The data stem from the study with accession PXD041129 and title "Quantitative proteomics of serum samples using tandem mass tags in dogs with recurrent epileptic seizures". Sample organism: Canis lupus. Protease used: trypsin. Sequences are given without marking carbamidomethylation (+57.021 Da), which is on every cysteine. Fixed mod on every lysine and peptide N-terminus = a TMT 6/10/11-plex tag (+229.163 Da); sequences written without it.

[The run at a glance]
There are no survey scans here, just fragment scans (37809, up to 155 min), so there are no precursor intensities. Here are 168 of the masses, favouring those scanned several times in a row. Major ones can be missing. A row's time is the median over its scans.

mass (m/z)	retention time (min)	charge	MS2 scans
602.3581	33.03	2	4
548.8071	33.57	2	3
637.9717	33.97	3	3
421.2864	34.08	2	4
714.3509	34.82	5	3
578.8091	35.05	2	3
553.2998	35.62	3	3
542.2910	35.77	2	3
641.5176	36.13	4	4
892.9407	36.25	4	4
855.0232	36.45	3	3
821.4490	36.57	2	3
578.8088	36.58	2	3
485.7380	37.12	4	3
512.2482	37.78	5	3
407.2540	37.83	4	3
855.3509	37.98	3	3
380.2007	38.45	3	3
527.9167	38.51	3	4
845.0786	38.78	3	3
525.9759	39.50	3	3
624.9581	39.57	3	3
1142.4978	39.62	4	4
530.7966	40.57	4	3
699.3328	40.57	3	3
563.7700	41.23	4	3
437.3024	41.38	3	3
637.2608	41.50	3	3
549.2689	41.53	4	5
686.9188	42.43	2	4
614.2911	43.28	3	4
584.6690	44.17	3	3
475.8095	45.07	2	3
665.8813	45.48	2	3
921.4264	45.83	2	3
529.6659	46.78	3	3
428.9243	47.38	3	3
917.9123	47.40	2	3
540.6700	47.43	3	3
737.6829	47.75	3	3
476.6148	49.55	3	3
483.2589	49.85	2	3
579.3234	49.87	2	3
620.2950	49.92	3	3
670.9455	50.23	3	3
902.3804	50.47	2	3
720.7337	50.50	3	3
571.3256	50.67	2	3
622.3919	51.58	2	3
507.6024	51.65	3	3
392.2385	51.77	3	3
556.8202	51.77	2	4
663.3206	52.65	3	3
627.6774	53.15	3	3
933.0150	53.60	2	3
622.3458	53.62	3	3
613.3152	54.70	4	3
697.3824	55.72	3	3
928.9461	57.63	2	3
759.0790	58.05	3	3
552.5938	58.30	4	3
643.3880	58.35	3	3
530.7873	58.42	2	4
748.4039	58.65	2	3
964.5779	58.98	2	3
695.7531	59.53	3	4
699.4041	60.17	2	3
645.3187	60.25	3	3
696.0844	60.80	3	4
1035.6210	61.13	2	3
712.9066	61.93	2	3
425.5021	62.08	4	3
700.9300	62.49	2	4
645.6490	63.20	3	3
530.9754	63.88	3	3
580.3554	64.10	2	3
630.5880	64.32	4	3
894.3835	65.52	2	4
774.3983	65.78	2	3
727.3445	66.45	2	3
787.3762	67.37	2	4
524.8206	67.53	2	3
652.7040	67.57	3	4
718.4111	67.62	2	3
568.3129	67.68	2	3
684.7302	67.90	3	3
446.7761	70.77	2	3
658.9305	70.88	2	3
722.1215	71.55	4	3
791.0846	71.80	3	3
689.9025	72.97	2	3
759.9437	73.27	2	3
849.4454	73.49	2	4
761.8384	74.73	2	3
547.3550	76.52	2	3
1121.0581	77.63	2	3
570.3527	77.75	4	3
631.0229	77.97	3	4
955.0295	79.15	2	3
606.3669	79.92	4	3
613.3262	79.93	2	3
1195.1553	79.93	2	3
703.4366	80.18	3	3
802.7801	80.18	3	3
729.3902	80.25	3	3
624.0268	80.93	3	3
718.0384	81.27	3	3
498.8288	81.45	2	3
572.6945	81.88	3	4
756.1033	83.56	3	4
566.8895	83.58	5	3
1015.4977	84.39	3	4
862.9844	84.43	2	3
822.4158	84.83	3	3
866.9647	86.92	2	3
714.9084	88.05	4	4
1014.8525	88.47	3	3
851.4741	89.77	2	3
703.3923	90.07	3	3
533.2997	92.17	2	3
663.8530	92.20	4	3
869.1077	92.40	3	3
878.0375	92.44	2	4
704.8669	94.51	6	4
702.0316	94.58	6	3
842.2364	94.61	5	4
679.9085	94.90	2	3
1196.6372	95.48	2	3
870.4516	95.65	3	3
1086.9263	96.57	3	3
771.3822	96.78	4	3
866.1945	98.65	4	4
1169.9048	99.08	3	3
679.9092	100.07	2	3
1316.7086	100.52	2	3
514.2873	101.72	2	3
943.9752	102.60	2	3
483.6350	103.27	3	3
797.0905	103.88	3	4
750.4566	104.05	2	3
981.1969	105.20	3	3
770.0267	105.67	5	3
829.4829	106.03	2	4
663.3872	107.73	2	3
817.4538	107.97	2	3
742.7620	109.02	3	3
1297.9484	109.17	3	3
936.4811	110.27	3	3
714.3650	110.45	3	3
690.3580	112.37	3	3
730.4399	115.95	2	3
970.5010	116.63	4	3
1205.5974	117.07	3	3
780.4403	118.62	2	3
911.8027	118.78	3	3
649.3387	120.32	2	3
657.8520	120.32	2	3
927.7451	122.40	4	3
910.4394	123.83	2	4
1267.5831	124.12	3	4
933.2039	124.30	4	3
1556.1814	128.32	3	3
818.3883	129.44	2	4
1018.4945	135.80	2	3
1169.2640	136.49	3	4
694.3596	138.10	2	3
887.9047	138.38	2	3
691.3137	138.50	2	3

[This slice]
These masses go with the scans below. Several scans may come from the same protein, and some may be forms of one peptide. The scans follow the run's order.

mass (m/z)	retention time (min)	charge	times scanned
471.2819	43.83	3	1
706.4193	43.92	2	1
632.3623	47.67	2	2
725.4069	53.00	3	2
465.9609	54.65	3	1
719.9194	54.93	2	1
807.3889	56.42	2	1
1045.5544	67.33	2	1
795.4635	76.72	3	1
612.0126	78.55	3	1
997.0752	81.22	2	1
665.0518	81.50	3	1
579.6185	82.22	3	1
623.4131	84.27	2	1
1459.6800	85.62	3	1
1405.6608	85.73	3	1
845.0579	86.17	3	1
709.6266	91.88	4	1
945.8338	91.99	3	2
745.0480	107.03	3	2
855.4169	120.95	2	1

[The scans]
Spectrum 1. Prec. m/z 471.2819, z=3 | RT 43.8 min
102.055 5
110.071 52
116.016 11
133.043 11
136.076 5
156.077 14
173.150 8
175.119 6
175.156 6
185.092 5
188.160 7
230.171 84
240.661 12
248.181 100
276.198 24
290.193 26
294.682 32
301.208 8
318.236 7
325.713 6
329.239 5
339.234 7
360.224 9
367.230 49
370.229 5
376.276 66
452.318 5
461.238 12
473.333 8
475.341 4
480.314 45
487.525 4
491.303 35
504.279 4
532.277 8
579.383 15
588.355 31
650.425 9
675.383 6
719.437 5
Rank 1: HLVASSPDK (confident)
Source protein: Corticosteroid-binding globulin (SERPINA6, A0A8C0MW95)
Peak identities: {"110.071": "imm H", "185.092": "internal-SP", "230.171": "cleaved tag", "240.661": "b2^2+", "290.193": "b3^2+", "294.682": "y3^2+", "325.713": "b4^2+", "339.234": "a1", "360.224": "b5-H2O^2+", "367.230": "b1", "376.276": "y1", "452.318": "a2", "480.314": "b2", "491.303": "y2", "579.383": "b3", "588.355": "y3", "650.425": "b4", "675.383": "y4", "719.437": "b5-H2O"}

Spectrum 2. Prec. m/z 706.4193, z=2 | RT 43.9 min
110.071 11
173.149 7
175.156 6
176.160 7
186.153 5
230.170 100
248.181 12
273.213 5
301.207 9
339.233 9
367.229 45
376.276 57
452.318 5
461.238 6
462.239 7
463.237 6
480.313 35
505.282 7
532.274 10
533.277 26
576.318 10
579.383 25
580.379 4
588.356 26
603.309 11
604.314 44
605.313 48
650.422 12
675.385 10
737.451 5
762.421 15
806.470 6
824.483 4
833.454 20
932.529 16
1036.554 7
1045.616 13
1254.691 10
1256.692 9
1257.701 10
The same neutral mass as scan 1, at another charge and at about the same time. Recurring here: scan 1's b1, b2, b3, b4, y1, y3 and y4.
Rank 1: HLVASSPDK (confident)
Source protein: Corticosteroid-binding globulin (SERPINA6, A0A8C0MW95)
Peak identities: {"110.071": "imm H", "230.170": "cleaved tag", "339.233": "a1", "367.229": "b1", "376.276": "y1", "452.318": "a2", "480.313": "b2", "579.383": "b3", "588.356": "y3", "650.422": "b4", "675.385": "y4", "737.451": "b5", "762.421": "y5", "806.470": "b6-H2O", "824.483": "b6", "833.454": "y6", "932.529": "y7", "1036.554": "b8", "1045.616": "y8"}

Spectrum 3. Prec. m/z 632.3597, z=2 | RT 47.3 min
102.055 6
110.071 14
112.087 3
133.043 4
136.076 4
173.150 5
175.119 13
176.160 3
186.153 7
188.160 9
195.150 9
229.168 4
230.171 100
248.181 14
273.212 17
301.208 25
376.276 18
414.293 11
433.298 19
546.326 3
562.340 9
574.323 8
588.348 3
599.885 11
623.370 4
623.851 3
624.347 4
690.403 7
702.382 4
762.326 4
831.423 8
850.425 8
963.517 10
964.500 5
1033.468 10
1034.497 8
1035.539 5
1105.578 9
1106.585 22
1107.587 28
Rank 1: ALCQEGK (confident)
Source protein: Complement factor H related 5 (CFHR5, A0A8P0SUF9)
Peak identities: {"102.055": "imm E", "133.043": "imm C(cam)", "230.171": "cleaved tag", "273.212": "a1", "301.208": "b1", "376.276": "y1", "414.293": "b2", "433.298": "y2", "546.326": "a3", "562.340": "y3", "574.323": "b3", "623.851": "prec-NH3^2+", "690.403": "y4", "702.382": "b4", "831.423": "b5", "850.425": "y5", "963.517": "y6"}

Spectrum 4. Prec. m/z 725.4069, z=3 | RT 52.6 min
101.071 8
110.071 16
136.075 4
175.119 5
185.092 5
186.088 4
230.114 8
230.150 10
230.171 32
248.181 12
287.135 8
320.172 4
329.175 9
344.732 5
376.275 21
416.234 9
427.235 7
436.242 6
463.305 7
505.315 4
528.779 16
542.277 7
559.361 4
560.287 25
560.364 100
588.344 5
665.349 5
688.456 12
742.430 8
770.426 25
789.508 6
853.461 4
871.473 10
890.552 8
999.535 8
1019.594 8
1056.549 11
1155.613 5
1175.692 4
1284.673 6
Rank 1: ENYLLHGPRDIVCK via the M+2 peak (tentative)
Source protein: Complement factor H related 5 (CFHR5, A0A8P0SUF9), if the peptide is right
Peak identities: {"110.071": "imm H", "136.075": "imm Y", "376.275": "y1", "528.779": "b7^2+", "999.535": "b6", "1019.594": "y6", "1056.549": "b7"}

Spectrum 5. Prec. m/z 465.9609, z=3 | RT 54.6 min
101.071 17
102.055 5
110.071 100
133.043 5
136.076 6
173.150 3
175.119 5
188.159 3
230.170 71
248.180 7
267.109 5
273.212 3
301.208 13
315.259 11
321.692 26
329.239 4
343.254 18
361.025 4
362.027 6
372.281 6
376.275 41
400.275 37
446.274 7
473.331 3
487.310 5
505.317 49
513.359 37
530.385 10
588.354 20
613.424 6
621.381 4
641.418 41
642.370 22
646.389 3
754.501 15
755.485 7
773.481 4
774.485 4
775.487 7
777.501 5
Rank 1: AVLQLHEK (confident)
Source protein: Corticosteroid-binding globulin (SERPINA6, A0A8C0MW95)
Peak identities: {"101.071": "imm Q", "102.055": "imm E", "110.071": "imm H", "230.170": "cleaved tag", "267.109": "internal-HE", "273.212": "a1", "301.208": "b1", "321.692": "y3^2+", "372.281": "a2", "376.275": "y1", "400.275": "b2", "487.310": "y2-H2O", "505.317": "y2", "513.359": "b3", "613.424": "a4", "641.418": "b4", "642.370": "y3", "754.501": "b5"}

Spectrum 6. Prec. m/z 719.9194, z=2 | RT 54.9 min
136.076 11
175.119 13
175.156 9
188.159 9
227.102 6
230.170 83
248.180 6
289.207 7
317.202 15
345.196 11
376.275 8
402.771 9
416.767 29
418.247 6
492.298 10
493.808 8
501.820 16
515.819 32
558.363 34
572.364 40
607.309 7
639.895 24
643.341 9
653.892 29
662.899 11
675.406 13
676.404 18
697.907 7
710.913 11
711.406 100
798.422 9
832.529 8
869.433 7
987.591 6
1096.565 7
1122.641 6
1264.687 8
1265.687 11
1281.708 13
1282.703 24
Rank 1: STGKPTLYN (confident)
Source protein: Ig-like domain-containing protein (A0A8P0TLC0)
Peak identities: {"136.076": "imm Y", "230.170": "cleaved tag", "289.207": "a1", "317.202": "b1", "416.767": "b4^2+", "418.247": "b2", "515.819": "b6^2+", "572.364": "b7^2+", "607.309": "y5", "653.892": "b8^2+", "710.913": "prec-H2O^2+", "711.406": "prec-NH3^2+", "832.529": "b4", "1122.641": "y8"}

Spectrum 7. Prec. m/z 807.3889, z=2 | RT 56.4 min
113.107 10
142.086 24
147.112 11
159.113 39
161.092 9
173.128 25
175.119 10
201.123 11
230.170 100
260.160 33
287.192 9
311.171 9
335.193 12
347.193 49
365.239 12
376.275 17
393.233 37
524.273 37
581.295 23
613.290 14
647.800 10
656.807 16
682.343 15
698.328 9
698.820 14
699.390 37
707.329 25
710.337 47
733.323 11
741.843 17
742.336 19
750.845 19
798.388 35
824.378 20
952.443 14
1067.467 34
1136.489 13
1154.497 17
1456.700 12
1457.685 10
Rank 1: no peptide assigned

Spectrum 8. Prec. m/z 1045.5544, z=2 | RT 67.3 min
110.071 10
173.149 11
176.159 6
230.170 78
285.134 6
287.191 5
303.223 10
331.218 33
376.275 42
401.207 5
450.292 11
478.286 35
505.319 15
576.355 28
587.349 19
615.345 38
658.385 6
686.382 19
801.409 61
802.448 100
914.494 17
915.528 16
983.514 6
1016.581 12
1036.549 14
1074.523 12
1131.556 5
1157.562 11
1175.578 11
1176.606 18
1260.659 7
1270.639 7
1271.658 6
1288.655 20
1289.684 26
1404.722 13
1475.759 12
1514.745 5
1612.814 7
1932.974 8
Rank 1: none found

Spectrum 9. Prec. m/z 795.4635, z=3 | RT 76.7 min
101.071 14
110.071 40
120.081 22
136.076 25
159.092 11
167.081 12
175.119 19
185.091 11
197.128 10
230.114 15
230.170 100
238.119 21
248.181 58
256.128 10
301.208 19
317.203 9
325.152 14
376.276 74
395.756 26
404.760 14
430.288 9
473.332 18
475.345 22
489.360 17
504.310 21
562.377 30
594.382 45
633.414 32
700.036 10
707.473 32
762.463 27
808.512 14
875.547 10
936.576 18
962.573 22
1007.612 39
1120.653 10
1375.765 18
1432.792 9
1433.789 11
Rank 1: not identified

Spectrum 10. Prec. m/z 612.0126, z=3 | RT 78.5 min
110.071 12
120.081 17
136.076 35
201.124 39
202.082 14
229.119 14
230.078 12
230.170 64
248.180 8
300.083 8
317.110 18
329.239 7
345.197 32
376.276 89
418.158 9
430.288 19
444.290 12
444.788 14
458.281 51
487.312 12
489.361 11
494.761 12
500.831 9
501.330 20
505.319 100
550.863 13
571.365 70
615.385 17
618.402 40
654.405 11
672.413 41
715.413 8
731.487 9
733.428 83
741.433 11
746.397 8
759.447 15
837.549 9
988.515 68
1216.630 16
Rank 1: DILTSNDIDIEK (confident)
Source protein: Apolipoprotein D (APOD, A0A8C0PCD2)
Peak identities: {"201.124": "internal-DI-CO", "202.082": "internal-SN", "229.119": "internal-DI", "230.078": "internal-ND", "230.170": "cleaved tag", "317.110": "internal-SND", "345.197": "b1", "376.276": "y1", "418.158": "internal-TSND", "430.288": "a2", "458.281": "b2", "487.312": "y2-H2O", "505.319": "y2", "571.365": "b3", "618.402": "y3", "654.405": "b4-H2O", "672.413": "b4", "715.413": "y4-H2O", "733.428": "y4", "741.433": "b5-H2O", "759.447": "b5", "988.515": "b7", "1216.630": "b9"}

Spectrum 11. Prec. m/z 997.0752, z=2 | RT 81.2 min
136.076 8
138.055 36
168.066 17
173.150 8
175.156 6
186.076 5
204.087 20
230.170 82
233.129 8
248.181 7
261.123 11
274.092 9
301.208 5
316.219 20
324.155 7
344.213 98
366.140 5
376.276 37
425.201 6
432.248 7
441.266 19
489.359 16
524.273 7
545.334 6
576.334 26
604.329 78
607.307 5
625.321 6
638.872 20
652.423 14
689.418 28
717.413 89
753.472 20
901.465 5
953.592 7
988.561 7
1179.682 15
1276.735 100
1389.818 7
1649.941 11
Rank 1: NPYLPPETVTYLK (confident)
Source protein: Apolipoprotein D (APOD, A0A8C0PCD2)
Peak identities: {"136.076": "imm Y", "230.170": "cleaved tag", "233.129": "internal-PY-CO", "261.123": "internal-PY", "316.219": "a1", "324.155": "internal-PPE", "344.213": "b1", "376.276": "y1", "425.201": "internal-PPET", "441.266": "b2", "489.359": "y2", "524.273": "internal-PPETV", "576.334": "a3", "604.329": "b3", "625.321": "internal-PPETVT", "638.872": "y9^2+", "652.423": "y3", "689.418": "a4", "717.413": "b4", "753.472": "y4", "953.592": "y6", "988.561": "prec-NH3^2+", "1179.682": "y8", "1276.735": "y9", "1389.818": "y10", "1649.941": "y12"}

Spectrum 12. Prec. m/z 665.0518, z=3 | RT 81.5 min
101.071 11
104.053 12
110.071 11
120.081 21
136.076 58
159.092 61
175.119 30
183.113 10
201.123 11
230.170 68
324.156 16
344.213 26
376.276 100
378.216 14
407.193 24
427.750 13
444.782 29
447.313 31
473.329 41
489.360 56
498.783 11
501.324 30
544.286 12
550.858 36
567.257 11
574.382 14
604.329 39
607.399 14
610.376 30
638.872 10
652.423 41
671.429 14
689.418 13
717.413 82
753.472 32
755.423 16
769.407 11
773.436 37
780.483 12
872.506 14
Same neutral mass as scan 11, at another charge and at about the same time. Recurring here: scan 11's b1, b3, b4, y1, y2, y3, y4 and y9^2+.
Rank 1: NPYLPPETVTYLK (confident)
Source protein: Apolipoprotein D (APOD, A0A8C0PCD2)
Peak identities: {"136.076": "imm Y", "230.170": "cleaved tag", "324.156": "internal-PPE", "344.213": "b1", "376.276": "y1", "489.360": "y2", "604.329": "b3", "638.872": "y9^2+", "652.423": "y3", "689.418": "a4", "717.413": "b4", "753.472": "y4"}

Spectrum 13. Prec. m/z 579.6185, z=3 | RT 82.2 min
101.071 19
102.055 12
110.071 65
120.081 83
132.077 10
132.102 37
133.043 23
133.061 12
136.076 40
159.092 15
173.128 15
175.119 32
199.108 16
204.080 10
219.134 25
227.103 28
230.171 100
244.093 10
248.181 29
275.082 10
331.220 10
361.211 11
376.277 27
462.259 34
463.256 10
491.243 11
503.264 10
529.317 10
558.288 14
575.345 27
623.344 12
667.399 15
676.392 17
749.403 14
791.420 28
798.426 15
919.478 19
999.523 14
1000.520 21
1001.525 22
Rank 1: MTITDQVNCPESL (confident)
Source protein: Apolipoprotein D (APOD, A0A8C0PCD2)
Peak identities: {"101.071": "imm Q", "102.055": "imm E", "132.102": "y1", "133.043": "imm C(cam)", "219.134": "y2", "230.171": "cleaved tag", "361.211": "b1", "462.259": "b2", "575.345": "b3", "676.392": "b4", "791.420": "b5", "919.478": "b6", "1001.525": "b7-NH3"}

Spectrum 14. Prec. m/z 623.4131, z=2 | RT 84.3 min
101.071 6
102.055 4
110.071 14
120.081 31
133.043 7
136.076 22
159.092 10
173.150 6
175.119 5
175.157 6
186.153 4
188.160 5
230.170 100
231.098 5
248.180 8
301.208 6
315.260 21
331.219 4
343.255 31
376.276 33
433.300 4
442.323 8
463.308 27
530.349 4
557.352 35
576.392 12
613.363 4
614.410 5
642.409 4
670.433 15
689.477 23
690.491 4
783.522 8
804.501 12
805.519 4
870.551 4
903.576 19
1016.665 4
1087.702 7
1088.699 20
Rank 1: IVDLLSK (confident)
Source protein: Corticosteroid-binding globulin (SERPINA6, A0A8C0MW95)
Peak identities: {"230.170": "cleaved tag", "315.260": "a1", "343.255": "b1", "376.276": "y1", "442.323": "b2", "463.308": "y2", "557.352": "b3", "576.392": "y3", "614.410": "prec-H2O^2+", "670.433": "b4", "689.477": "y4", "783.522": "b5", "804.501": "y5", "870.551": "b6", "903.576": "y6"}

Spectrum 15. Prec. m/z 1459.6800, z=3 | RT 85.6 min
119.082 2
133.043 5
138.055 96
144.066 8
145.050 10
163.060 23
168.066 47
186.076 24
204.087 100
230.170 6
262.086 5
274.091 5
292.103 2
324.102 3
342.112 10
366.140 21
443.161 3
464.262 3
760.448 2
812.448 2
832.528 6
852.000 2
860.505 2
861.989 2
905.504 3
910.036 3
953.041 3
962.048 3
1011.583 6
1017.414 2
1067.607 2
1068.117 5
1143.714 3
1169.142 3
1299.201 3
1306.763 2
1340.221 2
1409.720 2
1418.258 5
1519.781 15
Rank 1: STGKPTLYNVSLVLSDTASTCY carrying about 1541 Da of N-glycan of unsettled composition, taking the precursor as the M+1 isotope peak (fairly confident)
Source protein: Ig-like domain-containing protein (A0A8P0TLC0)
Peak identities: {"133.043": "imm C(cam)", "138.055": "ox HexNAc fragment", "144.066": "ox HexNAc fragment", "168.066": "ox HexNAc-2H2O", "186.076": "ox HexNAc-H2O", "204.087": "ox HexNAc", "230.170": "cleaved tag", "262.086": "internal-TC", "324.102": "y2-H2O", "342.112": "y2", "366.140": "ox HexHexNAc", "443.161": "y3", "760.448": "b10^2+", "832.528": "b4", "852.000": "b12-NH3^2+", "860.505": "b12^2+", "910.036": "b13^2+", "1017.414": "y9", "1067.607": "b16^2+", "1068.117": "b16^2+ iso1", "1143.714": "b7", "1306.763": "b8", "1418.258": "Y0^2+", "1519.781": "Y1^2+"}

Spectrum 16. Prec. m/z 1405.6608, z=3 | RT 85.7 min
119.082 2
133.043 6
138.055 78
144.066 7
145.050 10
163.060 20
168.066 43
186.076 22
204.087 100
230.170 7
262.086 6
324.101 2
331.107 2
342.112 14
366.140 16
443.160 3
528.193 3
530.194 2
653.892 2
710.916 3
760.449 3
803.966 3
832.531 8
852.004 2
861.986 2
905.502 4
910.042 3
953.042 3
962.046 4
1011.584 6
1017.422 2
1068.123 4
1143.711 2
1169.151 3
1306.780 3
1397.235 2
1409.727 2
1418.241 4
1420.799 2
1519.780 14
Rank 1: STGKPTLYN[Glycan:HexNAc2Hex6]VSLVLSDTASTCY via the M+1 peak (fairly confident)
Source protein: Ig-like domain-containing protein (A0A8P0TLC0)
Peak identities: {"133.043": "imm C(cam)", "138.055": "ox HexNAc fragment", "144.066": "ox HexNAc fragment", "168.066": "ox HexNAc-2H2O", "186.076": "ox HexNAc-H2O", "204.087": "ox HexNAc", "230.170": "cleaved tag", "262.086": "internal-TC", "324.101": "y2-H2O", "342.112": "y2", "366.140": "ox HexHexNAc", "443.160": "y3", "528.193": "ox Hex2HexNAc", "530.194": "y4", "653.892": "b8^2+", "710.916": "b9^2+", "760.449": "b10^2+", "803.966": "b11^2+", "832.531": "b4", "910.042": "b13^2+", "1017.422": "y9", "1143.711": "b7", "1306.780": "b8", "1418.241": "Y0^2+", "1519.780": "Y1^2+"}

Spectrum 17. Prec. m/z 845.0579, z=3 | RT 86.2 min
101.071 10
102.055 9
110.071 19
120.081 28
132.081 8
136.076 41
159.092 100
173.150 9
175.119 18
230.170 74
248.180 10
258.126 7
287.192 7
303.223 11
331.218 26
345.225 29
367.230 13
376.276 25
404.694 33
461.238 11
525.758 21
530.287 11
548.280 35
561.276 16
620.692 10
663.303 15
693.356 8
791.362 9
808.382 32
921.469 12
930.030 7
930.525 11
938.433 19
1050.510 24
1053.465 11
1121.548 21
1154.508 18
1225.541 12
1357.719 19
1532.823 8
Rank 1: HYYDLEAWATDFQDGTGASR via the M+1 peak (confident)
Source protein: Corticosteroid-binding globulin (SERPINA6, A0A8C0MW95)
Peak identities: {"101.071": "imm Q", "102.055": "imm E", "110.071": "imm H", "120.081": "imm F", "136.076": "imm Y", "159.092": "imm W", "175.119": "y1", "230.170": "cleaved tag", "258.126": "internal-AW", "367.230": "b1", "404.694": "b4^2+", "461.238": "b5^2+", "525.758": "b6^2+", "530.287": "b2", "548.280": "y6", "561.276": "b7^2+", "663.303": "y7", "693.356": "b3", "791.362": "y8", "808.382": "b4", "921.469": "b5", "938.433": "y9", "1050.510": "b6", "1053.465": "y10", "1121.548": "b7", "1154.508": "y11", "1225.541": "y12"}

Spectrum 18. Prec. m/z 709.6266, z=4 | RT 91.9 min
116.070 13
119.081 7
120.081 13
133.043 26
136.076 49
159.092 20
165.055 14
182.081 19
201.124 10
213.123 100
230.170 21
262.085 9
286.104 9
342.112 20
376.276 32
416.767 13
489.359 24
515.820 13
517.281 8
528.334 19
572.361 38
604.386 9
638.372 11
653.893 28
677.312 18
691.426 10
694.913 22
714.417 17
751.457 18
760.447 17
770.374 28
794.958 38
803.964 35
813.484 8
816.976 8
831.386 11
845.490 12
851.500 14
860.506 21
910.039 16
Compared with scan 6, this peptide measures about 1396.65 Da heavier. Recurring here: scan 6's b4^2+, b6^2+, b7^2+ and b8^2+.
Rank 1: STGKPTLYNVSLVLSDTASTCY (fairly confident)
Source protein: Ig-like domain-containing protein (A0A8P0TLC0)
Peak identities: {"133.043": "imm C(cam)", "136.076": "imm Y", "182.081": "y1", "201.124": "internal-SL", "230.170": "cleaved tag", "262.085": "internal-TC", "342.112": "y2", "416.767": "b4^2+", "515.820": "b6^2+", "572.361": "b7^2+", "653.893": "b8^2+", "760.447": "b10^2+", "794.958": "b11-H2O^2+", "803.964": "b11^2+", "851.500": "b12-H2O^2+", "860.506": "b12^2+", "910.039": "b13^2+"}

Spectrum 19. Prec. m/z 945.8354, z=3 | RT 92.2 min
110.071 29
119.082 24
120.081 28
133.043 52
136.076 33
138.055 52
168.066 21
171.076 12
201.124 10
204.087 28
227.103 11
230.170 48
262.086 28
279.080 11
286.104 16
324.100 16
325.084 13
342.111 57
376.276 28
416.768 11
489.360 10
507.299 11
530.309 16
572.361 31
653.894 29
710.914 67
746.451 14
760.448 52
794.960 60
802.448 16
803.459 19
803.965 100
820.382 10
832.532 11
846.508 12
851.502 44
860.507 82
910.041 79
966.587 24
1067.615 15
The same neutral mass as scan 18, in a different charge state and at about the same time. The peaks in common include that scan's b4^2+, b7^2+, b8^2+, b10^2+, b11^2+, b12^2+, b13^2+ and y2.
Rank 1: STGKPTLYNVSLVLSDTASTCY (confident)
Source protein: Ig-like domain-containing protein (A0A8P0TLC0)
Peak identities: {"133.043": "imm C(cam)", "136.076": "imm Y", "201.124": "internal-SL", "230.170": "cleaved tag", "262.086": "internal-TC", "324.100": "y2-H2O", "342.111": "y2", "416.768": "b4^2+", "572.361": "b7^2+", "653.894": "b8^2+", "710.914": "b9^2+", "760.448": "b10^2+", "794.960": "b11-H2O^2+", "803.965": "b11^2+", "832.532": "b4", "851.502": "b12-H2O^2+", "860.507": "b12^2+", "910.041": "b13^2+", "966.587": "b14^2+", "1067.615": "b16^2+"}

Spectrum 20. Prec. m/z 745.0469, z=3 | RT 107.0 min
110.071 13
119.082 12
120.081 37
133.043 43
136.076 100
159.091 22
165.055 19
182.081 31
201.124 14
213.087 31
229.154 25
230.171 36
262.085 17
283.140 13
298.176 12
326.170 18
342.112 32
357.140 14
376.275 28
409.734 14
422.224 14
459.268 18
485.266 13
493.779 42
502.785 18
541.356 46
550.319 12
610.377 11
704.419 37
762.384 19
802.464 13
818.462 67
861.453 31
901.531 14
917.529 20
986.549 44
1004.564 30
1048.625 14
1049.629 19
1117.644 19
Rank 1: PTLYNVSLVLSDTASTCY (fairly confident)
Source protein: Ig-like domain-containing protein (A0A8P0TLC0)
Peak identities: {"133.043": "imm C(cam)", "136.076": "imm Y", "182.081": "y1", "201.124": "internal-SL", "230.171": "cleaved tag", "262.085": "internal-TC", "342.112": "y2", "541.356": "b3", "704.419": "b4", "818.462": "b5", "917.529": "b6", "986.549": "b7-H2O", "1004.564": "b7", "1117.644": "b8"}

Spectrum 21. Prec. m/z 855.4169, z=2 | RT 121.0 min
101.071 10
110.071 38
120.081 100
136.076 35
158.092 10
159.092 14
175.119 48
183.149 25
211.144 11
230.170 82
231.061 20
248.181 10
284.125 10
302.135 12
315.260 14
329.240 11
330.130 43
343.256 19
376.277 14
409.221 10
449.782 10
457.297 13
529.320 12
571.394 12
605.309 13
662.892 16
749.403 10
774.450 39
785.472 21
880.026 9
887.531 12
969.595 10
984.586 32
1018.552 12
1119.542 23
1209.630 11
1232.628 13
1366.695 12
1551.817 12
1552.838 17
Rank 1: no reliable match

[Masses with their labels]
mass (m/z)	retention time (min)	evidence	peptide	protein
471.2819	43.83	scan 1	HLVASSPDK	SERPINA6
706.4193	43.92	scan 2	HLVASSPDK	SERPINA6
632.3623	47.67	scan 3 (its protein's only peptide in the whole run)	ALCQEGK	CFHR5 (rests on one peptide)
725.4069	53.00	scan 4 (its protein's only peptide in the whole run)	ENYLLHGPRDIVCK via the M+2 peak (only a guess)	CFHR5, if the peptide is right (rests on one peptide)
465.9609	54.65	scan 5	AVLQLHEK	SERPINA6
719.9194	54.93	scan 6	STGKPTLYN	Ig-like domain-containing protein (A0A8P0TLC0)
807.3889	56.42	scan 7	unknown	-
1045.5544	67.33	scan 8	unknown	-
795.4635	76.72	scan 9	unknown	-
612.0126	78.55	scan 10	DILTSNDIDIEK	APOD
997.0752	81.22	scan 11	NPYLPPETVTYLK	APOD
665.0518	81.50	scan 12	NPYLPPETVTYLK	APOD
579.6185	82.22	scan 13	MTITDQVNCPESL	APOD
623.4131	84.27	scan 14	IVDLLSK	SERPINA6
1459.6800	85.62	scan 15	STGKPTLYNVSLVLSDTASTCY with an N-glycan of about 1541 Da, composition not settled, taking the precursor as the M+1 isotope peak	Ig-like domain-containing protein (A0A8P0TLC0)
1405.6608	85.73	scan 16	STGKPTLYN[Glycan:HexNAc2Hex6]VSLVLSDTASTCY via the M+1 peak	Ig-like domain-containing protein (A0A8P0TLC0)
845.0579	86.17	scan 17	HYYDLEAWATDFQDGTGASR via the M+1 peak	SERPINA6
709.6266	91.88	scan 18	STGKPTLYNVSLVLSDTASTCY	Ig-like domain-containing protein (A0A8P0TLC0)
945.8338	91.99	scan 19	STGKPTLYNVSLVLSDTASTCY	Ig-like domain-containing protein (A0A8P0TLC0)
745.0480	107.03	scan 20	PTLYNVSLVLSDTASTCY	Ig-like domain-containing protein (A0A8P0TLC0)
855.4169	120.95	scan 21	unknown	-

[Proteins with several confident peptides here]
- Scans 1, 2, 5, 14 and 17: 4 peptides of Corticosteroid-binding globulin (SERPINA6, A0A8C0MW95). These scans cover residues 52-60, 148-167, 181-187 and 348-355 of its 404 residues.
- Scans 6, 15, 16, 18, 19 and 20: 3 peptides of Ig-like domain-containing protein (A0A8P0TLC0). These scans cover residues 105-126 of its 126 residues.
- Scans 10, 11, 12 and 13: 3 peptides of Apolipoprotein D (APOD, A0A8C0PCD2). These scans cover residues 190-227 of its 227 residues.